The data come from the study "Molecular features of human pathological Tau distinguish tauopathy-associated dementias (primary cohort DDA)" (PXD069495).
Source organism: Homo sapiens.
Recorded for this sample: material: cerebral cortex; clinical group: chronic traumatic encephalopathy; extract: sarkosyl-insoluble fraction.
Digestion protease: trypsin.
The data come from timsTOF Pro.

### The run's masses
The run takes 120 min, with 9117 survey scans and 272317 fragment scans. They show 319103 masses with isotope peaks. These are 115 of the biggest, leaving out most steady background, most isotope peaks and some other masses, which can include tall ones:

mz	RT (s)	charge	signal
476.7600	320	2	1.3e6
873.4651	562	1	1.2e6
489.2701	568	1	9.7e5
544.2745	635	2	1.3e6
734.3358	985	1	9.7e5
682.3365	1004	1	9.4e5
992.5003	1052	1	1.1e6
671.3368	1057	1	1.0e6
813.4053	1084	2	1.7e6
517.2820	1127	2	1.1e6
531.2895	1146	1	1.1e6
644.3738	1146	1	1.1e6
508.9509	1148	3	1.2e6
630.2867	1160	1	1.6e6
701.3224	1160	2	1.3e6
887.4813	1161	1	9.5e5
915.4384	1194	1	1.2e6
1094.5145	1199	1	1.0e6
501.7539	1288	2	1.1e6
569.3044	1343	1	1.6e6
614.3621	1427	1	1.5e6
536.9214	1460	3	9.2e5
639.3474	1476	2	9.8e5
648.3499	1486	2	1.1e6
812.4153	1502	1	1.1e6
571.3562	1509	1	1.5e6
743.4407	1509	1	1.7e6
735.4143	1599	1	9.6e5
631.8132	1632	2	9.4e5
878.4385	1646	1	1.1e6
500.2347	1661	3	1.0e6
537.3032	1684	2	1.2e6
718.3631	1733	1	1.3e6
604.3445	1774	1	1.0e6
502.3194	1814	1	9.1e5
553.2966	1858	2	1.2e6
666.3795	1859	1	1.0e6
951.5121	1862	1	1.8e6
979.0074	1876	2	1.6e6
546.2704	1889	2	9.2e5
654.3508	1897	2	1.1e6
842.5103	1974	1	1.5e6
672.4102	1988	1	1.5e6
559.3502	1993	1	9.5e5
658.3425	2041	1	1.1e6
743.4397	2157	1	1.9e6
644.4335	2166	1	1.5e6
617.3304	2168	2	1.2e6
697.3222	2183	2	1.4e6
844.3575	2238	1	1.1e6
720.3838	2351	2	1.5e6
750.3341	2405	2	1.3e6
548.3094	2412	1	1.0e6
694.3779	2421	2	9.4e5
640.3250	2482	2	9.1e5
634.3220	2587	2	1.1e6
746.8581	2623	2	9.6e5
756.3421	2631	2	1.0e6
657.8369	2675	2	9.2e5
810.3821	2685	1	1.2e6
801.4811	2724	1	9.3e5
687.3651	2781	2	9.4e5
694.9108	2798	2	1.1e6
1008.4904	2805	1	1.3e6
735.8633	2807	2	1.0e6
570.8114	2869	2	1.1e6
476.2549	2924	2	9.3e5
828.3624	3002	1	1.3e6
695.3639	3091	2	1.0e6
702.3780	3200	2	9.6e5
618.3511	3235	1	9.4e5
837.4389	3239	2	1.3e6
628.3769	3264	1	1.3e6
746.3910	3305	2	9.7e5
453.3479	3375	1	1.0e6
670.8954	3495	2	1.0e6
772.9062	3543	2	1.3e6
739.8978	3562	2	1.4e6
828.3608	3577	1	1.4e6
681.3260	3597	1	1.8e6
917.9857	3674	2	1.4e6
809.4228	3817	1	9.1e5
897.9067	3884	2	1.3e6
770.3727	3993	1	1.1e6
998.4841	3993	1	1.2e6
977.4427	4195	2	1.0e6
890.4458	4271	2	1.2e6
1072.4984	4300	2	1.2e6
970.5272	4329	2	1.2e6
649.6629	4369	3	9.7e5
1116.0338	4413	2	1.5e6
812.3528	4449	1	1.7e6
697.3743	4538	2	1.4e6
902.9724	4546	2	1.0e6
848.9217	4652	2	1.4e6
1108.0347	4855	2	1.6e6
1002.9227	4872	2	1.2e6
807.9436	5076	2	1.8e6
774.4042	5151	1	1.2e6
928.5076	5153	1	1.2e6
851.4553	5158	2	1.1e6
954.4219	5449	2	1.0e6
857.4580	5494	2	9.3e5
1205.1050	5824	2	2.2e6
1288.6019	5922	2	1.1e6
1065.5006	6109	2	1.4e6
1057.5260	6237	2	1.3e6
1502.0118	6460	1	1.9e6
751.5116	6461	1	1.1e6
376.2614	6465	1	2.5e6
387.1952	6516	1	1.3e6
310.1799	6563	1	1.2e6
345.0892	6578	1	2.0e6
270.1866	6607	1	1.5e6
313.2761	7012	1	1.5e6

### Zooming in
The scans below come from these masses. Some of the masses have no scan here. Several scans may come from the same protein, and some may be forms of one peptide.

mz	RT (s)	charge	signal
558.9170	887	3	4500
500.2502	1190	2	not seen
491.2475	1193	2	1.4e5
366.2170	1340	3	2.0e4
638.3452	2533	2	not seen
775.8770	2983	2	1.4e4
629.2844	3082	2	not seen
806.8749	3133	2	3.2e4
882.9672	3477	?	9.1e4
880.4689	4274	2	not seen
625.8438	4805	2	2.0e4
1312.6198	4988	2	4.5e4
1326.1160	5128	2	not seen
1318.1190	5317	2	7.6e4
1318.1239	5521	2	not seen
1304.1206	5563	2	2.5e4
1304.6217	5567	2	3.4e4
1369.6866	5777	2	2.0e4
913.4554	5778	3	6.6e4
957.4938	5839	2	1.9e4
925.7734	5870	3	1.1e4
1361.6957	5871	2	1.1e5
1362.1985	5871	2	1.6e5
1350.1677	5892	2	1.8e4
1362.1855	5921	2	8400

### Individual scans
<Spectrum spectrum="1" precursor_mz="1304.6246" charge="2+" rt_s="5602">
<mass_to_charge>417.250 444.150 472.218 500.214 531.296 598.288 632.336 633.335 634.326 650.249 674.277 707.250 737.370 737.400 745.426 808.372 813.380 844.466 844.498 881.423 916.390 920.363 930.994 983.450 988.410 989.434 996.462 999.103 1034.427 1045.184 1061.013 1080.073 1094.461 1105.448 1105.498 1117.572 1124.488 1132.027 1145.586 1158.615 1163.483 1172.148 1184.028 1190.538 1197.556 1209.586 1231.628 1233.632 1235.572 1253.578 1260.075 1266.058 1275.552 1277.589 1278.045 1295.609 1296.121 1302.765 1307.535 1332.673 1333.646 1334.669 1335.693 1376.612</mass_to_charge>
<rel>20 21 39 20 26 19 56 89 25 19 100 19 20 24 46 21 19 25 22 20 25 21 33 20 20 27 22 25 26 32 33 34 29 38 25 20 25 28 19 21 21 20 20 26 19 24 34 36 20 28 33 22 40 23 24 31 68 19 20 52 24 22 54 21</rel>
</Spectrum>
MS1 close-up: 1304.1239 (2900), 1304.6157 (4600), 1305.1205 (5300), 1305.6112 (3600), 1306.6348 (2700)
Fragment ions: b(6) (674.277), y(5) iso1 (633.335), parent-NH3(2+) iso1 (1296.121), y(5) (632.336), y(12) (1332.673), y(6) (745.426), b(12) (1275.552), b(10) (1105.448), y(11) (1231.628), parent-NH3(2+) (1295.609), y(4) (531.296), b(9) (1034.427), y(22)(2+) (1190.538), y(7) (844.498), b(13) (1376.612), y(3) (417.250)
Sequence: LNEDMAC(pam)SVAGITSDANVLTNELR via the M+1 peak - 80% or something else - 20%

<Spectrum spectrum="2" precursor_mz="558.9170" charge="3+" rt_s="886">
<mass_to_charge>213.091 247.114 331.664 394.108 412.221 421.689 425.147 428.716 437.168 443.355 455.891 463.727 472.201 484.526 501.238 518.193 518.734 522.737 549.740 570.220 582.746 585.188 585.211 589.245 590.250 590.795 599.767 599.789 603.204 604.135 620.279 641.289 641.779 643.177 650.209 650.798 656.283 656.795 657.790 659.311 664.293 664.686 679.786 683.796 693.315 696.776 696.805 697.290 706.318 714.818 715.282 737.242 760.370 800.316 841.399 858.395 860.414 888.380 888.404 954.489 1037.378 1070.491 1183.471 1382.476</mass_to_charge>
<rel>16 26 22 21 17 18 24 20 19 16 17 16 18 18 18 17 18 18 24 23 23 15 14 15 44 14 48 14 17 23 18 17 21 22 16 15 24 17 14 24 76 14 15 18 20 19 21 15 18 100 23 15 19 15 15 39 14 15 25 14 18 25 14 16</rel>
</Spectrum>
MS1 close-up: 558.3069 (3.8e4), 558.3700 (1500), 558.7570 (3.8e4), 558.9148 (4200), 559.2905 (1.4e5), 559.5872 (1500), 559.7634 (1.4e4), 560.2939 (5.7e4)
Fragment ions: b(13)(2+) (714.818), b(12)(2+) (664.293), b(11)(2+) (599.767), b(8) (858.395), y(2) (247.114), y(7)-NH3 (800.316)
Sequence: KKEQDGGDPNEETPM - 90%

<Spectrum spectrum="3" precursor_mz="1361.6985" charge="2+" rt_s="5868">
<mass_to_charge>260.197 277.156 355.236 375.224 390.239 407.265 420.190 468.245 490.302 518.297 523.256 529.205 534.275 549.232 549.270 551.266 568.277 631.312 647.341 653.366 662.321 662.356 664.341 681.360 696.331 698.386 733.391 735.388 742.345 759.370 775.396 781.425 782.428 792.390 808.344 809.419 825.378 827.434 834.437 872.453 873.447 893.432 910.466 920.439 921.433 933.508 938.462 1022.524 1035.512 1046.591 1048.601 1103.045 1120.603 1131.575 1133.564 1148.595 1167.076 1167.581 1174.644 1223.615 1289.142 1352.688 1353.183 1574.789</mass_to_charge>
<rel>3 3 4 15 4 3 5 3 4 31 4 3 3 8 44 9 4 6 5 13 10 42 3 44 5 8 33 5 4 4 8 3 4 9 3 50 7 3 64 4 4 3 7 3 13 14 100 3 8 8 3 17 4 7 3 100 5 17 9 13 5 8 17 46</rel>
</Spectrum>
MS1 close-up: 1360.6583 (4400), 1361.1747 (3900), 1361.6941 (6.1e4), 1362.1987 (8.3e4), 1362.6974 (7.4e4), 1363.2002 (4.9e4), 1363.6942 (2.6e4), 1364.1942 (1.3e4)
Fragment ions: b(7) (938.462), b(9) (1148.595), y(7) (834.437), b(6) (809.419), y(13) (1574.789), b(5) (681.360), y(4) (549.270), y(5) (662.356), y(6) (733.391), b(4) (518.297), parent-NH3(2+) (1353.183), y(18)(2+) (1103.045), y(3) (375.224), y(8) (933.508), y(20)(2+) (1223.615), b(7)-NH3 (921.433), a(5) (653.366), y(10) (1174.644), b(6)-NH3 (792.390), b(8) (1035.512), parent-H2O(2+) (1352.688), y(9) (1046.591), internal-QYQE (549.232), a(7) (910.466), b(9)-NH3 (1131.575), y(19)(2+) (1167.076), internal-QYQ (420.190), a(9) (1120.603), a(4) (490.302), internal-LLQ (355.236), b(3) (390.239), b(2) (277.156), b(5)-NH3 (664.341), y(2) (260.197), internal-QEPI (468.245), internal-PC(pam)EQ (529.205), a(6) (781.425)
Sequence: YLLQYQEPIPC(pam)EQLVTALC(pam)DIK - 99%

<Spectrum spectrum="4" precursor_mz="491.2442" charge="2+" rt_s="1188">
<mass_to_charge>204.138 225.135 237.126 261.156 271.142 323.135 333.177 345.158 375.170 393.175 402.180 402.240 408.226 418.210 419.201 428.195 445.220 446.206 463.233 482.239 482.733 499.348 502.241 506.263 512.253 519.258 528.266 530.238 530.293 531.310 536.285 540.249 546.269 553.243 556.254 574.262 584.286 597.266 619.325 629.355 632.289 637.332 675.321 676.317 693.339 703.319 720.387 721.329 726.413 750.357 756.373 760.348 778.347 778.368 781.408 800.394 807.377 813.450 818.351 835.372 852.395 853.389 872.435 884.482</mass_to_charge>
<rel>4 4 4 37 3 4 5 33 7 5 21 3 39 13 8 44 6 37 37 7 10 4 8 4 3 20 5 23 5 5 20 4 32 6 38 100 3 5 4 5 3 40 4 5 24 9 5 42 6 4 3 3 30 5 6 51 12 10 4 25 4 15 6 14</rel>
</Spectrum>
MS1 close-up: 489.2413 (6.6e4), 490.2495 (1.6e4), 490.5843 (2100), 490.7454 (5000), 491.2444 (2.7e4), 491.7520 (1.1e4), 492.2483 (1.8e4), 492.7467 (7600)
Fragment ions: no ion series assigned
Sequence: not identified

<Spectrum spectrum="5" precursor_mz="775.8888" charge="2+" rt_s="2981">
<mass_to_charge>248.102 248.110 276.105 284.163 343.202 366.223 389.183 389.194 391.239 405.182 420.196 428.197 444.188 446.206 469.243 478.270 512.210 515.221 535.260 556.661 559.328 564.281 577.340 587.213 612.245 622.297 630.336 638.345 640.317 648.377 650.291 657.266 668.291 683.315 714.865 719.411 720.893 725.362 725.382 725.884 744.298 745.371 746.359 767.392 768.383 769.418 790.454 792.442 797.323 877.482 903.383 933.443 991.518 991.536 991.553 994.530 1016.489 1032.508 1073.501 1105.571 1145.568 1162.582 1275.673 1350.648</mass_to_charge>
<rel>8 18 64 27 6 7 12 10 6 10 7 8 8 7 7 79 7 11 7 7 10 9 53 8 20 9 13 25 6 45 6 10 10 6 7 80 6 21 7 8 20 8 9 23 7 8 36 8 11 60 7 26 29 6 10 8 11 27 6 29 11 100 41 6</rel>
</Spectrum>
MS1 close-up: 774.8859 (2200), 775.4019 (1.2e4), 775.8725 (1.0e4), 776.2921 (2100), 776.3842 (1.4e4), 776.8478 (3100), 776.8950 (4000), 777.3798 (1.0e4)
Fragment ions: y(12) (1162.582), y(7) (719.411), y(4) (478.270), b(2) (276.105), y(9) (877.482), y(5) (577.340), y(6) (648.377), y(13) (1275.673), y(8) (790.454), y(11) (1105.571), y(10) (991.518), y(13)(2+) (638.345), y(14)(2+) (725.362), b(7)-NH3 (744.298), a(2) (248.110), b(3) (389.183), y(12)-NH3 (1145.568), b(6)-NH3 (657.266), y(5)-H2O (559.328), b(4)-H2O (428.197), b(4) (446.206), b(9) (903.383), y(3) (391.239), b(11) (1073.501)
Sequence: TC(pam)IGNNSAAAVSMLK - 99%

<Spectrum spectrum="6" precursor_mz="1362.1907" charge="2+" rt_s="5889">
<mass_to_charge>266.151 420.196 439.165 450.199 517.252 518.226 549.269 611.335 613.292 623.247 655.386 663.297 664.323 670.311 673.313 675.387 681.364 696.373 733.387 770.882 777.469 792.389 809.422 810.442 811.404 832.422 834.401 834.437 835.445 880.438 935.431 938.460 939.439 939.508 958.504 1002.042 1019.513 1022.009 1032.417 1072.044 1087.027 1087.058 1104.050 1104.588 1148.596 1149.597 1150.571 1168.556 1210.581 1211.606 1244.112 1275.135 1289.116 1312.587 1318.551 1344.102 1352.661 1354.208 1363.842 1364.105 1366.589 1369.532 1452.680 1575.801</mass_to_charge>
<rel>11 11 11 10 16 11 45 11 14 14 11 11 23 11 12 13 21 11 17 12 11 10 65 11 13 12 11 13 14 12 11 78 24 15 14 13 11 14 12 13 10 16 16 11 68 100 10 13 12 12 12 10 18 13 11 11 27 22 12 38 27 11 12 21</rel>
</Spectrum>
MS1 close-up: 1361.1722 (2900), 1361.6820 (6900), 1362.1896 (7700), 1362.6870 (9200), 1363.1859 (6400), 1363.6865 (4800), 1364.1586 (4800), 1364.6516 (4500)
Fragment ions: b(7) (938.460), b(9) (1148.596), b(6) (809.422), y(4) (549.269), b(5) (681.364), y(6) (733.387), y(17)(2+) (1022.009), y(7) (834.437), internal-YQEP (518.226), b(6)-NH3 (792.389)
Sequence: YLLQYQEPIPC(pam)EQ(deam)LVTALC(pam)DIK - 40% or YLLQYQEPIPC(pam)EQLVTALC(pam)DIK via the M+1 peak - 20% or something else - 40%
Either deamidation, or the instrument picked a heavier isotope.

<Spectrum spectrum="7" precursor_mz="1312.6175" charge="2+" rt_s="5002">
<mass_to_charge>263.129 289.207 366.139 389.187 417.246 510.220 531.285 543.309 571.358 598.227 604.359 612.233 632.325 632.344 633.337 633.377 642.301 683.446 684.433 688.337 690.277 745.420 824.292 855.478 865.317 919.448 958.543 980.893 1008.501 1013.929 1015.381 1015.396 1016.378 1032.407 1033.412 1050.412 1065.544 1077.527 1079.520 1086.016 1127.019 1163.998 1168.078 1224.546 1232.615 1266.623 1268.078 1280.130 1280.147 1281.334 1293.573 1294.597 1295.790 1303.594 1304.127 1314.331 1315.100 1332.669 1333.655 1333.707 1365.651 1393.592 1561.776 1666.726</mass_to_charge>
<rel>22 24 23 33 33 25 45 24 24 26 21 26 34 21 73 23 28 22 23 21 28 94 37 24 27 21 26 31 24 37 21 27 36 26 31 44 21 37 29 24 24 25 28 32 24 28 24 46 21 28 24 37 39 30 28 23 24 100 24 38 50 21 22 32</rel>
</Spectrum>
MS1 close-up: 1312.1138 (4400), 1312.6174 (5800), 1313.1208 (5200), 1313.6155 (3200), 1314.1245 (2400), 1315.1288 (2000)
Fragment ions: y(6) (745.420), y(4) (531.285), b(9) (1050.412), y(3) (417.246), b(9)-NH3 (1033.412), parent-H2O(2+) (1303.594), b(6) (690.277), b(9)-H2O (1032.407), y(11) (1232.615), y(12) (1333.655), y(5) (632.344)
Sequence: LNEDM(ox)AC(pam)SVAGITSDAN(deam)VLTNELR - 25% or LNEDM(ox)AC(pam)SVAGITSDANVLTNELR via the M+1 peak - 15% or something else - 60%

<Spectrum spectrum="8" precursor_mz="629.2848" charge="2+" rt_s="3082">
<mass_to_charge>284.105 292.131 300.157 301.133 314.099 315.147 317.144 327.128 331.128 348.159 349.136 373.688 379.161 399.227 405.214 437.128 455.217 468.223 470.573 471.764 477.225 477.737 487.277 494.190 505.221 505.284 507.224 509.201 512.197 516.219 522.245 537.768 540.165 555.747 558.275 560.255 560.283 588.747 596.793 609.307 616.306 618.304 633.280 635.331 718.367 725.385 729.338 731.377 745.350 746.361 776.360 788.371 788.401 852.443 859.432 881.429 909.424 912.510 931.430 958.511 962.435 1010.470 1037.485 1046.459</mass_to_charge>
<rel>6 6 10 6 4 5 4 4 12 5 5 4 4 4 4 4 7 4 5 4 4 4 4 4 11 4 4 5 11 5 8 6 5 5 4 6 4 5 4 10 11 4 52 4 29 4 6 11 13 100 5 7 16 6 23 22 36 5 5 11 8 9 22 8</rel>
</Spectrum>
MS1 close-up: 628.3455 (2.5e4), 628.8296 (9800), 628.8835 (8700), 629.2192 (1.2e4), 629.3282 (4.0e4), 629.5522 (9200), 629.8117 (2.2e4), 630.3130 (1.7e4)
Fragment ions: b(6) (746.361), b(5) (633.280), b(7) (909.424), a(6) (718.367), b(8) (1037.485), a(7) (881.429), y(3)-H2O (331.128), b(4) (505.221), y(4) (512.197), b(7)(2+) (455.217), b(2) (301.133), b(6)-NH3 (729.338), internal-YQ (292.131), y(3) (349.136), internal-QLY (405.214), b(6)(2+) (373.688), b(5)(2+) (317.144), a(4) (477.225), internal-YQS (379.161), y(4)-H2O (494.190)
Sequence: HYGFQLYQSD - 99%

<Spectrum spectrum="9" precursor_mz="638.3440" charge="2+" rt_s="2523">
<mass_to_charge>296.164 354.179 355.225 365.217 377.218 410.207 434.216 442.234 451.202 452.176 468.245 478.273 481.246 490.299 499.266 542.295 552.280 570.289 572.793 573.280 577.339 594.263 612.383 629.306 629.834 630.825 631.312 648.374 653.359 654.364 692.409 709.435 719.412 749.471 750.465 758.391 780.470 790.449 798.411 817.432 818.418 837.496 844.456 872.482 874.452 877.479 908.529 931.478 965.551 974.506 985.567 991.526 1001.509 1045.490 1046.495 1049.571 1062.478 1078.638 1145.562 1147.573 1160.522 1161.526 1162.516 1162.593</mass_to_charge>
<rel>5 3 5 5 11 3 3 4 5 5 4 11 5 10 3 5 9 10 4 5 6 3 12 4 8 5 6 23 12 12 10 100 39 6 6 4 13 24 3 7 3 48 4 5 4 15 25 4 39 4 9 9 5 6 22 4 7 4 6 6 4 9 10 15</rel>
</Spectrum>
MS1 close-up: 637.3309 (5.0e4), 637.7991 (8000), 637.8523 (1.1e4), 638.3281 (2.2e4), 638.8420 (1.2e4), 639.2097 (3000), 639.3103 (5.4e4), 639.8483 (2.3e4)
Against scan 5, this peptide measures about 275.09 Da lighter. Recurring here: scan 5's y(4), y(5), y(6), y(7), y(8), y(9), y(10) and y(12). Shifted by that mass: that scan's b(11) to 798.411 (b(9) here).
Fragment ions: y(7) (719.412), y(8) (790.449), y(6) (648.374), y(12) (1162.593), y(9) (877.479), y(4) (478.273), y(10) (991.526), y(12)-NH3 (1145.562), y(5) (577.339), y(12)-NH3(2+) (573.280), y(10)-NH3 (974.506), y(12)-H2O(2+) (572.793), b(9) (798.411)
Sequence: IGNNSAAAVSMLK - 99%

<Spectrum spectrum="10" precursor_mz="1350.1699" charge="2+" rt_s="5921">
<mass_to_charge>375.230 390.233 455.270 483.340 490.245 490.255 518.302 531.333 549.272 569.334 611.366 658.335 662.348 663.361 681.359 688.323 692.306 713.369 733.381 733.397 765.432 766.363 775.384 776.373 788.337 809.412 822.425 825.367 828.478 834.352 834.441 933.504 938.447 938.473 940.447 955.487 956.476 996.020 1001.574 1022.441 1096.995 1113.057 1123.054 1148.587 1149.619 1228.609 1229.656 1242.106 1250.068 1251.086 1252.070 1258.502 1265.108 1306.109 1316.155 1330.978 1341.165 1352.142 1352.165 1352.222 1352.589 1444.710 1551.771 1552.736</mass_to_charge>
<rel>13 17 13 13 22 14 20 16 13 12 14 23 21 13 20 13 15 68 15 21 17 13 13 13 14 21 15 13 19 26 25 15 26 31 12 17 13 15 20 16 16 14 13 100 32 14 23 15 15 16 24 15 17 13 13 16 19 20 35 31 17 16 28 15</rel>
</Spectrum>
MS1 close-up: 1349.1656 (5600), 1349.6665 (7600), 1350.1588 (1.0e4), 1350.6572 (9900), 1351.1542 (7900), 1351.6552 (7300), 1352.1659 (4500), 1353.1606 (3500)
Relative to scan 3, the neutral mass is about 23.06 Da lighter. The peaks in common include scan 3's b(7), b(9), y(3), y(4), y(5), y(6), y(7) and y(8).
Fragment ions: b(9) (1148.587), b(7) (938.473), y(7) (834.441), y(5) (662.348), y(6) (733.397), b(6) (809.412), b(4) (518.302), b(5) (681.359), parent-H2O(2+) (1341.165), b(3) (390.233), y(8) (933.504), b(10)-NH3 (1228.609), y(3) (375.230), y(13)(2+) (776.373), y(4) (549.272), b(5)-H2O (663.361)
Sequence: YLLQYQEPIPC(triox)EQLVTALC(pam)DIK - 80% or something else - 20%

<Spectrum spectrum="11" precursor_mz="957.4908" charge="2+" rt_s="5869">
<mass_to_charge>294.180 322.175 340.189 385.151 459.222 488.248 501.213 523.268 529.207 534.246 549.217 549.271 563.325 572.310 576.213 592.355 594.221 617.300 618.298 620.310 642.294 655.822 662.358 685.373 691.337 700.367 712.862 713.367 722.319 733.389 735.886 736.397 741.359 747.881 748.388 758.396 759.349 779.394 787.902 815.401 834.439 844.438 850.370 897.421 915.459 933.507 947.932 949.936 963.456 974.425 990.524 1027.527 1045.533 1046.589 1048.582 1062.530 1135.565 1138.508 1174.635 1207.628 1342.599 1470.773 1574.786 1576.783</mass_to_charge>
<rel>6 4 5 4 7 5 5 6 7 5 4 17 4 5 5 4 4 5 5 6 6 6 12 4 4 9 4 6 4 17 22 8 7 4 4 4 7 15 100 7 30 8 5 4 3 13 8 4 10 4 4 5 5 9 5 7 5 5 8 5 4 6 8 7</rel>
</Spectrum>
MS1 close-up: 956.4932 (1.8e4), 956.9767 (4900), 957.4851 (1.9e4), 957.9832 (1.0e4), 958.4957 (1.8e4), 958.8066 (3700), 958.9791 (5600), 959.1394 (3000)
Against scan 3, this peptide measures about 808.42 Da lighter. Recurring here: scan 3's y(4), y(5), y(6), y(7), y(8), y(9), y(10) and y(13). Shifted by that mass: that scan's b(9) to 340.189 (b(3) here).
Fragment ions: y(13)(2+) (787.902), y(7) (834.439), y(4) (549.271), y(6) (733.389), y(13)-NH3(2+) (779.394), y(8) (933.507), y(5) (662.358), b(8)-H2O (963.456), y(9) (1046.589), y(10) (1174.635), y(13) (1574.786), y(14)(2+) (844.438), internal-PC(pam)EQLV (741.359), b(9)-H2O (1062.530), internal-PC(pam)EQ (529.207), internal-PC(pam)EQL (642.294), b(3) (340.189), b(7)-H2O (850.370), b(3)-H2O (322.175), b(6)-H2O (722.319)
Sequence: EPIPC(pam)EQLVTALC(pam)DIK - 99%

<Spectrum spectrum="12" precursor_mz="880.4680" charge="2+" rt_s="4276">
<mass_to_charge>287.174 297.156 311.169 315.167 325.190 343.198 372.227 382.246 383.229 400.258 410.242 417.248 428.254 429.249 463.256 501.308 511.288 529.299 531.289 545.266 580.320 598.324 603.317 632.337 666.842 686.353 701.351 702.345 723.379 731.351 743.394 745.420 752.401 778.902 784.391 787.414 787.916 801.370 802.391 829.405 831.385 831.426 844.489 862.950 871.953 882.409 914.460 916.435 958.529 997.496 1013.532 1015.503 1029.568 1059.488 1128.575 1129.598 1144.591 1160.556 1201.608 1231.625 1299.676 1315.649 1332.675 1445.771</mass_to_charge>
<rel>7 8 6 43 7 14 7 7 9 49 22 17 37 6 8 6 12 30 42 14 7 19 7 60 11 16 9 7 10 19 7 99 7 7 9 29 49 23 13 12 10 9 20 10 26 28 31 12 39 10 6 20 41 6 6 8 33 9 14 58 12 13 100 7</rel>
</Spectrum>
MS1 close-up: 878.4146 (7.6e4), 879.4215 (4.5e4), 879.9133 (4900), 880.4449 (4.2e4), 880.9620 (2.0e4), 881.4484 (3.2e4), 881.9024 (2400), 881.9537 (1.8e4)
Fragment ions: y(12) (1332.675), y(6) (745.420), y(5) (632.337), y(11) (1231.625), y(15)(2+) iso1 (787.916), a(5) (400.258), b(4) (315.167), y(4) (531.289), y(9) (1029.568), y(8) (958.529), b(5) (428.254), y(10) (1144.591), b(6) (529.299), y(15)(2+) (787.414), parent-NH3(2+) (871.953), b(5)-H2O (410.242), y(7) (844.489), b(11) (1015.503), b(7)-H2O (598.324), b(8) (731.351), y(3) (417.248), internal-AGIT (343.198), y(12)-NH3 (1315.649), b(9) (802.391), b(10) (916.435), b(6)-H2O (511.288), y(12)(2+) (666.842), y(13)(2+) (723.379), b(11)-H2O (997.496), b(9)-H2O (784.391), b(4)-H2O (297.156), y(15)-NH3(2+) (778.902), a(4) (287.174), y(13) (1445.771), b(12) (1128.575)
Sequence: SVAGITSDANVLTNELR - 99%

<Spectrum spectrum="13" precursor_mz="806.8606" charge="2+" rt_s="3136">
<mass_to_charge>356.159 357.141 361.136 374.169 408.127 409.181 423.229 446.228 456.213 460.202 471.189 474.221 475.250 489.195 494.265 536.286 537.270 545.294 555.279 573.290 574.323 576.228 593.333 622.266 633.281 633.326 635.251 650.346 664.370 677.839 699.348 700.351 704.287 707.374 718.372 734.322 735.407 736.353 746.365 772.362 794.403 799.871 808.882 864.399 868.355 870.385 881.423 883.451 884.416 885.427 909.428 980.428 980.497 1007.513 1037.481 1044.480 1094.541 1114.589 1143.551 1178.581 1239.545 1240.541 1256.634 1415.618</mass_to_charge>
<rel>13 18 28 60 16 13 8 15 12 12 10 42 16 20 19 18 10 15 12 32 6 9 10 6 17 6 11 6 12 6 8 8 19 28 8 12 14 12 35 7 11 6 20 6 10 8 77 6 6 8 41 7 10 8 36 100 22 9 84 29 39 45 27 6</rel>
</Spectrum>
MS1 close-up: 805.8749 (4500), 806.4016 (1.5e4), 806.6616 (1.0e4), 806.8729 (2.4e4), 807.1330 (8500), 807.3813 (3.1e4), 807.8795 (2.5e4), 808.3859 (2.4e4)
Relative to scan 8, the neutral mass is about 355.15 Da heavier. Shared peaks include that scan's b(5), b(6), b(7) and b(8). Moved by the same mass: that scan's y(3) to 704.287 (y(7) here).
Fragment ions: y(4) (374.169), b(10) iso1 (1240.541), b(7) (909.428), b(10) (1239.545), b(8) (1037.481), b(6) (746.365), y(5) (489.195), y(7) (704.287), y(4)-NH3 (357.141), b(5) (633.281), y(4)-H2O (356.159), y(5)-H2O (471.189), y(6) (576.228), a(6) (718.372), y(9) (980.428)
Sequence: HYGFQLYQSDPSGN - 90%

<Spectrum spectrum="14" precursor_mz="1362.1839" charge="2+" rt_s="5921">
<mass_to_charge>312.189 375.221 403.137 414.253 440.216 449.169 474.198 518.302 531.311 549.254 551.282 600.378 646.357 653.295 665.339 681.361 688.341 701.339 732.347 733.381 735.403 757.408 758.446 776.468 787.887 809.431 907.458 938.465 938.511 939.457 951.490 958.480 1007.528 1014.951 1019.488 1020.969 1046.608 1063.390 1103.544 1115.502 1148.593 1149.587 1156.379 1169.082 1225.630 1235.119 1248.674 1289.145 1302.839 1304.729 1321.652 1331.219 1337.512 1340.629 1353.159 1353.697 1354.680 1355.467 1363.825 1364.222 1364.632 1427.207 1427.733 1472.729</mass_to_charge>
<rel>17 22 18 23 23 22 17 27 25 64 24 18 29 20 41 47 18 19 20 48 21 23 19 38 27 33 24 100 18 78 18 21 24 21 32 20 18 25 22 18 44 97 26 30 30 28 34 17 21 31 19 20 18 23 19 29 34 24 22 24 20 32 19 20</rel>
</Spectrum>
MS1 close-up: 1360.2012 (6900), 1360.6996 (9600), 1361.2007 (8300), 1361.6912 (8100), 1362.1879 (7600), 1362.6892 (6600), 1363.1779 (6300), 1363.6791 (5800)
Fragment ions: no ion series assigned
Sequence: unassigned

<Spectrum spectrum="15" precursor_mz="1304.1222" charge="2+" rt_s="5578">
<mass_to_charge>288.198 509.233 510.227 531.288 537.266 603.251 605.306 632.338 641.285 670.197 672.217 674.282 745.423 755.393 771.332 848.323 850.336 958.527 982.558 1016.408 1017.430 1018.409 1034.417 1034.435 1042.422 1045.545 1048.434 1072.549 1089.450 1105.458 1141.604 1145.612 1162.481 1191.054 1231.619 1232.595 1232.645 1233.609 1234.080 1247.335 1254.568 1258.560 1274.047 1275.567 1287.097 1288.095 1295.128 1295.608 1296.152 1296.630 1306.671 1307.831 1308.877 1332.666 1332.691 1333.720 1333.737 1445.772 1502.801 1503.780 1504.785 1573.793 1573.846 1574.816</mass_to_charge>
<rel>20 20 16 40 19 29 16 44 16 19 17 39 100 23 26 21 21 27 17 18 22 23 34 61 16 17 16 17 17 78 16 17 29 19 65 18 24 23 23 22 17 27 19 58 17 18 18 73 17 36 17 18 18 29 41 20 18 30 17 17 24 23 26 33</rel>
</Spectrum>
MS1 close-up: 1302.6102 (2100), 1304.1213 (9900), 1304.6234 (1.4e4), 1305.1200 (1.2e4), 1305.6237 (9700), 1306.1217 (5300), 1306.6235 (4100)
Relative to scan 12, the neutral mass is about 847.31 Da heavier. Shared peaks include that scan's y(4), y(5), y(6), y(8), y(11), y(12) and y(13). Shifted by that mass: scan 12's b(4) to 1162.481 (b(11) here), b(5) to 1275.567 (b(12) here).
Fragment ions: y(6) (745.423), b(10) (1105.458), parent-NH3(2+) (1295.608), y(11) (1231.619), b(9) (1034.435), b(12) (1275.567), y(5) (632.338), y(4) (531.288), b(6) (674.282), y(13) (1445.772), b(5) (603.251), y(12) (1332.666), b(11) (1162.481), y(8) (958.527), b(12)-NH3 (1258.560), y(15) (1573.793), b(7) (848.323), y(2) (288.198), b(9)-H2O (1016.408), parent-H2O(2+) (1295.128), y(14) (1502.801)
Sequence: LNEDMAC(pam)SVAGITSDANVLTNELR - 99%

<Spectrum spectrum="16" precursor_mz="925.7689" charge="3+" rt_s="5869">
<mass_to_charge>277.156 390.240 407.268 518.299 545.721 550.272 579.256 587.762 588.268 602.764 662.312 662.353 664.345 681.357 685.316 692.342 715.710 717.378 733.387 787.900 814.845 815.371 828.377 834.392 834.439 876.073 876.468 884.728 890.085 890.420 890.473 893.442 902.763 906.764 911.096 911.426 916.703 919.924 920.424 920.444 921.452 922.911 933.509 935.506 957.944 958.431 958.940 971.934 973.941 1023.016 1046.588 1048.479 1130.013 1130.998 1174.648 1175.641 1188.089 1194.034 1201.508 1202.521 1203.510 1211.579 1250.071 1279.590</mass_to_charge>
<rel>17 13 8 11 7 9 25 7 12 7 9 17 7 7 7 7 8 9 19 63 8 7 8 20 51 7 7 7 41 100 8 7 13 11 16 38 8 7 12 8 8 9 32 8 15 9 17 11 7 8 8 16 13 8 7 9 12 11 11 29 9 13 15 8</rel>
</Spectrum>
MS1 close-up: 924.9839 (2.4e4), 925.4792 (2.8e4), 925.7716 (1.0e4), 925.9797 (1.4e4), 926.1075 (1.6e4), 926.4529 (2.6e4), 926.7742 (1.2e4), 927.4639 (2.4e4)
Compared with scan 3, this peptide measures about 52.90 Da heavier. Shared peaks include scan 3's b(4), b(5), y(5), y(6), y(7), y(8), y(9) and y(10). Shifted by that mass, divided by the ion's charge: scan 3's b(9) to 1201.508, y(20)(2+) to 1250.071.
Fragment ions: y(13)(2+) (787.900), y(7) (834.439), y(8) (933.509), y(6) (733.387), y(5) (662.353), b(2) (277.156), y(20)(2+) (1250.071), b(3) (390.240), b(4) (518.299), b(9) (1201.508), y(10) iso1 (1175.641), y(9) (1046.588), y(10) (1174.648), b(5) (681.357), b(5)-NH3 (664.345)
Sequence: YLLQYQEPIPC(pam)EQLVTALC(pam)DIK + an iron(III) ion in place of three protons (+52.911 Da) (site open) - 90%

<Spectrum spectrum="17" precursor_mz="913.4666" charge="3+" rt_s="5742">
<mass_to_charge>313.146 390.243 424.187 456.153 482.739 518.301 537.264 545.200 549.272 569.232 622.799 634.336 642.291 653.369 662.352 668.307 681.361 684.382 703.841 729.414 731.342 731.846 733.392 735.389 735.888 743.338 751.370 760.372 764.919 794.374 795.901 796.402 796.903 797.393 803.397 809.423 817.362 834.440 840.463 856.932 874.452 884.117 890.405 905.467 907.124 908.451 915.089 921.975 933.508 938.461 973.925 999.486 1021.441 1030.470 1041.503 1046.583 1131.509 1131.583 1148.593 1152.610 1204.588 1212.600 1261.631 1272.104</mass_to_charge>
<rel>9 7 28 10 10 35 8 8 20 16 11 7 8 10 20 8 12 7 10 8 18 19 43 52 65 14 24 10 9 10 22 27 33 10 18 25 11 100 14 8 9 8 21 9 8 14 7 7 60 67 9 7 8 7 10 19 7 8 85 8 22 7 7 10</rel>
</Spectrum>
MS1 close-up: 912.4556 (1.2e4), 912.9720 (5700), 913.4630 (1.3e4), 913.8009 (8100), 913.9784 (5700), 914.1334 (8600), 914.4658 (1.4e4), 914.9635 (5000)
Relative to scan 3, this peptide measures about 16.00 Da heavier. Shared peaks include scan 3's b(7), b(9), y(4), y(5), y(6), y(7), y(8) and y(9).
Fragment ions: y(7) (834.440), b(9) (1148.593), b(7) (938.461), y(8) (933.508), y(6) (733.392), b(4) (518.301), y(13)(2+) iso2 (796.903), y(13)(2+) iso1 (796.402), b(6) (809.423), y(13)(2+) (795.901), y(5) (662.352), y(4) (549.272), y(9) (1046.583), b(5) (681.361), a(5) (653.369), b(9)-NH3 (1131.583), internal-P(ox)C(pam)EQ (545.200), b(3) (390.243), b(10) (1261.631)
Sequence: YLLQYQEPIP(ox)C(pam)EQLVTALC(pam)DIK - 85% or something else - 15%

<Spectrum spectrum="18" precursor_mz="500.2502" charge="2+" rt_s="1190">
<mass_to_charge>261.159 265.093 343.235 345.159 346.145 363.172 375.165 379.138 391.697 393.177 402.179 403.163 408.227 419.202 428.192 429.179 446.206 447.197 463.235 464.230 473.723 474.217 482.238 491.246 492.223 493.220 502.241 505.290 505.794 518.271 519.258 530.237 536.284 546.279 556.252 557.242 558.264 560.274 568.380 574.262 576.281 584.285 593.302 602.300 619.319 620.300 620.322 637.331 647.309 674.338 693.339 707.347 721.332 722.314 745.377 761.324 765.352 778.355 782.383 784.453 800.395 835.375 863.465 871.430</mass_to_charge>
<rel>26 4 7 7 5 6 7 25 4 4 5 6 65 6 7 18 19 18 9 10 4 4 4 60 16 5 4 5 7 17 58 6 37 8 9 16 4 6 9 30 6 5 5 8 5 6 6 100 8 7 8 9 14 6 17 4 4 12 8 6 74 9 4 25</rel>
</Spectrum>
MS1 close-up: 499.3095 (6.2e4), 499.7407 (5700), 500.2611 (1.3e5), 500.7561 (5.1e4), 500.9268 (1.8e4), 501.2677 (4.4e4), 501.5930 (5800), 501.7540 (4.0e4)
Fragment ions: y(6) (637.331), y(7) (800.395), y(4) (408.227), parent-H2O(2+) (491.246), y(5)-NH3 (519.258), y(5) (536.284), b(5)-H2O (574.262), y(3) (261.159), y(8) (871.430), b(4)-H2O (446.206), b(6)-H2O (721.332), b(7)-H2O (778.355), b(8)-H2O (835.375), y(7)-H2O (782.383), internal-YTQ-H2O (375.165), b(3)-H2O (345.159), b(6)-NH3 (722.314), b(3) (363.172), y(6)-NH3 (620.300), y(6)-H2O (619.319), b(3)-NH3 (346.145), y(7)-H2O(2+) (391.697), internal-YTQ (393.177)
Sequence: QAYTQFGGK - 99%

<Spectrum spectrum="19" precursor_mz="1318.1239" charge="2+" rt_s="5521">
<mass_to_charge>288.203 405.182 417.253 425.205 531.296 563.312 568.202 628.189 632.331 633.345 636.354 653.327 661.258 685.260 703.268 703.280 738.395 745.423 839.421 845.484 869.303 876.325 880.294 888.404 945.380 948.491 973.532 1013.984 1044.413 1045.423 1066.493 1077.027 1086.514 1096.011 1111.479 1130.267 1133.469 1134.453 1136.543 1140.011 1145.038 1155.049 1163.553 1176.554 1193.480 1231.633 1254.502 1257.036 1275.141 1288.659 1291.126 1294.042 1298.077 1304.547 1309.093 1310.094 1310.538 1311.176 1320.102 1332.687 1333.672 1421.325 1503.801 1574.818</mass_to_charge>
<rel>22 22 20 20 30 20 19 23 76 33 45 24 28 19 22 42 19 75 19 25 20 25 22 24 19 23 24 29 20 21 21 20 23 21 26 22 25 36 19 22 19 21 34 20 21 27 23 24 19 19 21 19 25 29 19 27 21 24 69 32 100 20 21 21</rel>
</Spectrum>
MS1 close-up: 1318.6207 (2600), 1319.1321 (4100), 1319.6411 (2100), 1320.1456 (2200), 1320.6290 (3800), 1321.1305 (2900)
Fragment ions: y(5) (632.331), y(6) (745.423), y(12) (1332.687), y(4) (531.296), y(11) (1231.633), b(10) (1133.469), b(7) (876.325), y(2) (288.203), b(9)-H2O iso1 (1045.423), y(3) (417.253), b(9)-H2O (1044.413), b(6)-NH3 (685.260), parent-H2O(2+) (1309.093)
Sequence: (fo)-LNEDMAC(pam)SVAGITSDANVLTNELR - 30% or something else - 70%

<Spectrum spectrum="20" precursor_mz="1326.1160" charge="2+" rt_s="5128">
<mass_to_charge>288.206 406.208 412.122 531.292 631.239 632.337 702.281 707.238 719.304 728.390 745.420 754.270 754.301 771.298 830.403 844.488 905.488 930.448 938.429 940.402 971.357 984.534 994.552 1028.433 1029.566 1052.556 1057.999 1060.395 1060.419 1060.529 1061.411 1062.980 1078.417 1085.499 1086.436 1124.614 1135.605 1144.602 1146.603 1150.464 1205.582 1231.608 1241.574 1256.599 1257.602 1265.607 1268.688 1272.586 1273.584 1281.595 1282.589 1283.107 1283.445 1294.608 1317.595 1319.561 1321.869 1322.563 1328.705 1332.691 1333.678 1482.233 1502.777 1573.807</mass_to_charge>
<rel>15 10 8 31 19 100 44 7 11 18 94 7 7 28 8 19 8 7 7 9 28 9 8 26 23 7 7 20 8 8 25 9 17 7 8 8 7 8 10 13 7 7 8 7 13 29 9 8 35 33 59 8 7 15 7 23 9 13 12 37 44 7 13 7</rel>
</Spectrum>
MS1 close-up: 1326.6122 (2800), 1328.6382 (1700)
Fragment ions: y(5) (632.337), y(6) (745.420), y(12) (1332.691), y(4) (531.292), b(12) (1319.561), y(9) (1029.566), y(7) (844.488), y(6)-NH3 (728.390), b(9) (1078.417), y(2) (288.206), y(14) (1502.777), b(9)-H2O (1060.419), y(10) (1144.602), y(11) (1231.608), parent-NH3(2+) (1317.595), y(15) (1573.807)
Sequence: (fo)-LNEDM(ox)AC(pam)SVAGITSDANVLTNELR - 25% or LNEDM(ox)AC(pam)S(fo)VAGITSDANVLTNELR - 10% or something else - 65%
The fragments leave the site open.

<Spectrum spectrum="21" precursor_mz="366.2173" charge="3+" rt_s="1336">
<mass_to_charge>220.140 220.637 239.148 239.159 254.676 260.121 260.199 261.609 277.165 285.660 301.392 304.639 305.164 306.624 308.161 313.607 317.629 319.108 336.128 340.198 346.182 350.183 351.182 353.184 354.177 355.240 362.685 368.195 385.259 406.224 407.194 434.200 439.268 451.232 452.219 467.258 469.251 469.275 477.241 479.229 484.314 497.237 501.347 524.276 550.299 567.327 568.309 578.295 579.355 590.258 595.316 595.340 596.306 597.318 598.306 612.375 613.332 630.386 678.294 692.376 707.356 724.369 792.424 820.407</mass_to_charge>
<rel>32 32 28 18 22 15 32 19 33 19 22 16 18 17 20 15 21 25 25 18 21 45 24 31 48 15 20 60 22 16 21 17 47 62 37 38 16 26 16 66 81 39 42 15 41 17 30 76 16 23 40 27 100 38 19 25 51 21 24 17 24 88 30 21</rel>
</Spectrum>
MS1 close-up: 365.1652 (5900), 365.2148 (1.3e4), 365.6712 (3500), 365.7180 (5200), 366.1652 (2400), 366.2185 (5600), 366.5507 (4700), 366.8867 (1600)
Fragment ions: b(5) (596.306), b(6) (724.369), y(4)-NH3 (484.314), b(5)-H2O (578.295), b(3) (368.195), b(6)-NH3(2+) (354.177), a(4) (439.268), b(3)-H2O (350.183), y(4) (501.347), b(4) (467.258), y(2) (260.199), a(5) (568.309), b(2)-H2O (239.148), y(5)-H2O (612.375), y(5) (630.386), b(6)(2+) (362.685), a(3) (340.198)
Sequence: QKE(-h2o)VEQLIK - 85% or something else - 15%

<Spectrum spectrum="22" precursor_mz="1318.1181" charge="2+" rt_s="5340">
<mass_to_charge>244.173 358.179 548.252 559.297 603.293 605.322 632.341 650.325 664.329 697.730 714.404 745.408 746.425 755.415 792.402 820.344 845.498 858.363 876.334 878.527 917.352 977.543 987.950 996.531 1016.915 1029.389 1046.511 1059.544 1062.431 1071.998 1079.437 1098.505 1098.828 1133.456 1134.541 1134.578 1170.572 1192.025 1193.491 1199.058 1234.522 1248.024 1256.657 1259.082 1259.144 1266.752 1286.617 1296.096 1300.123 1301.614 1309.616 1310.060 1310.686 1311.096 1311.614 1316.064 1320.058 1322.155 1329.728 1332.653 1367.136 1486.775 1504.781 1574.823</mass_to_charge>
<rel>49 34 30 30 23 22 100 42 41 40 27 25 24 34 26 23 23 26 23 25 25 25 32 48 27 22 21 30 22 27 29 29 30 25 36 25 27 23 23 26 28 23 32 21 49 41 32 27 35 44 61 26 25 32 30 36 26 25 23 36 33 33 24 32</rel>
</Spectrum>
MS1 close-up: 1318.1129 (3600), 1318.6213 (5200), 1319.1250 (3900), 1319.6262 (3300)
Fragment ions: no ion series assigned
Sequence: unidentified

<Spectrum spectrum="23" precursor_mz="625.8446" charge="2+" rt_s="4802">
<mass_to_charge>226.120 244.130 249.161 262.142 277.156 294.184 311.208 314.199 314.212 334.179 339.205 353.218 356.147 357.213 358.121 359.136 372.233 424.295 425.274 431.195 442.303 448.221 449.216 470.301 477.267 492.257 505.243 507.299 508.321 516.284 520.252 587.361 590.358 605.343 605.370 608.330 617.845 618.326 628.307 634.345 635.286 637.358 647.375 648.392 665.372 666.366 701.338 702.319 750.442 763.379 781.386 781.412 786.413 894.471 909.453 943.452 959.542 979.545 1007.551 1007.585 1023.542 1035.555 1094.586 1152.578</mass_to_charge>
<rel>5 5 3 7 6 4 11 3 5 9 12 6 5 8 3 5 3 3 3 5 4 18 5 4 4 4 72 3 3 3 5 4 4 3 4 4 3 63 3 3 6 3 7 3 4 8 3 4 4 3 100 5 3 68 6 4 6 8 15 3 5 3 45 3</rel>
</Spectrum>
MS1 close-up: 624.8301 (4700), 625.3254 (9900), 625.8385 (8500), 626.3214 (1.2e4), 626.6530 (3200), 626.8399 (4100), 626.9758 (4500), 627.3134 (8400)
Fragment ions: y(6) (781.386), y(4) (505.243), y(7) (894.471), y(5) (618.326), y(9) (1094.586), y(3) (448.221), y(8) (1007.551), b(4)-H2O (339.205), internal-YIG (334.179), b(4) (357.213), y(2) (262.142), internal-LY (277.156), b(3) (244.130), internal-GWD (359.136), y(3)-NH3 (431.195), b(3)-H2O (226.120), b(5) (470.301), a(5) (442.303), internal-LY-CO (249.161), y(6)-H2O (763.379)
Sequence: GVSLLYIGWDK - 99%

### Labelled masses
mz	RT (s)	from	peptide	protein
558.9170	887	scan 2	KKEQDGGDPNEETPM	P2RY12
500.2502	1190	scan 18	QAYTQFGGK	PSMA4
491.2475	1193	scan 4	no label	-
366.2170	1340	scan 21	QKE(-h2o)VEQLIK	PSMA4
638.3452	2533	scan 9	IGNNSAAAVSMLK	PSMA4
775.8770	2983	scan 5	TC(pam)IGNNSAAAVSMLK	PSMA4
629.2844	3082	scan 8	HYGFQLYQSD	PSMA4
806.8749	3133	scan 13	HYGFQLYQSDPSGN	PSMA4
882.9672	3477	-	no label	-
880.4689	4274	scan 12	SVAGITSDANVLTNELR	PSMA4
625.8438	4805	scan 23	GVSLLYIGWDK	PSMA4
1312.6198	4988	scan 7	LNEDM(ox)AC(pam)SVAGITSDAN(deam)VLTNELR (only a guess)	PSMA4, if the peptide is right
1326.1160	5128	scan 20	(fo)-LNEDM(ox)AC(pam)SVAGITSDANVLTNELR (only a guess)	PSMA4, if the peptide is right
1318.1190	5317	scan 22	no label	-
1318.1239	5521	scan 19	(fo)-LNEDMAC(pam)SVAGITSDANVLTNELR (only a guess)	PSMA4, if the peptide is right
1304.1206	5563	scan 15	LNEDMAC(pam)SVAGITSDANVLTNELR	PSMA4
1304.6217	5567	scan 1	LNEDMAC(pam)SVAGITSDANVLTNELR via the M+1 peak (uncertain)	PSMA4, if the peptide is right
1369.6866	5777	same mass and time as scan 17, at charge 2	YLLQYQEPIP(ox)C(pam)EQLVTALC(pam)DIK	PSMA4
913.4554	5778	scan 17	YLLQYQEPIP(ox)C(pam)EQLVTALC(pam)DIK	PSMA4
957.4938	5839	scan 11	EPIPC(pam)EQLVTALC(pam)DIK	PSMA4
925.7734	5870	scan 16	YLLQYQEPIPC(pam)EQLVTALC(pam)DIK with an iron(III) ion in place of three protons (+52.911 Da) (unlocalised)	PSMA4
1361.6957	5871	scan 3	YLLQYQEPIPC(pam)EQLVTALC(pam)DIK	PSMA4
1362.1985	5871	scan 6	YLLQYQEPIPC(pam)EQ(deam)LVTALC(pam)DIK (only a guess)	PSMA4, if the peptide is right
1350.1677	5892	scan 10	YLLQYQEPIPC(triox)EQLVTALC(pam)DIK (uncertain)	PSMA4, if the peptide is right
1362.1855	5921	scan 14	no label	-

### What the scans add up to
- Scans 3, 5, 8, 9, 11, 12, 13, 15, 16, 17, 18, 21 and 23: 11 peptides of Proteasome subunit alpha type-4 (PSMA4, P25789). These scans cover residues 68-91, 97-127, 131-155, 162-176 and 230-238 of its 261 residues. Scans 1, 6, 7, 10, 19 and 20 may belong here too.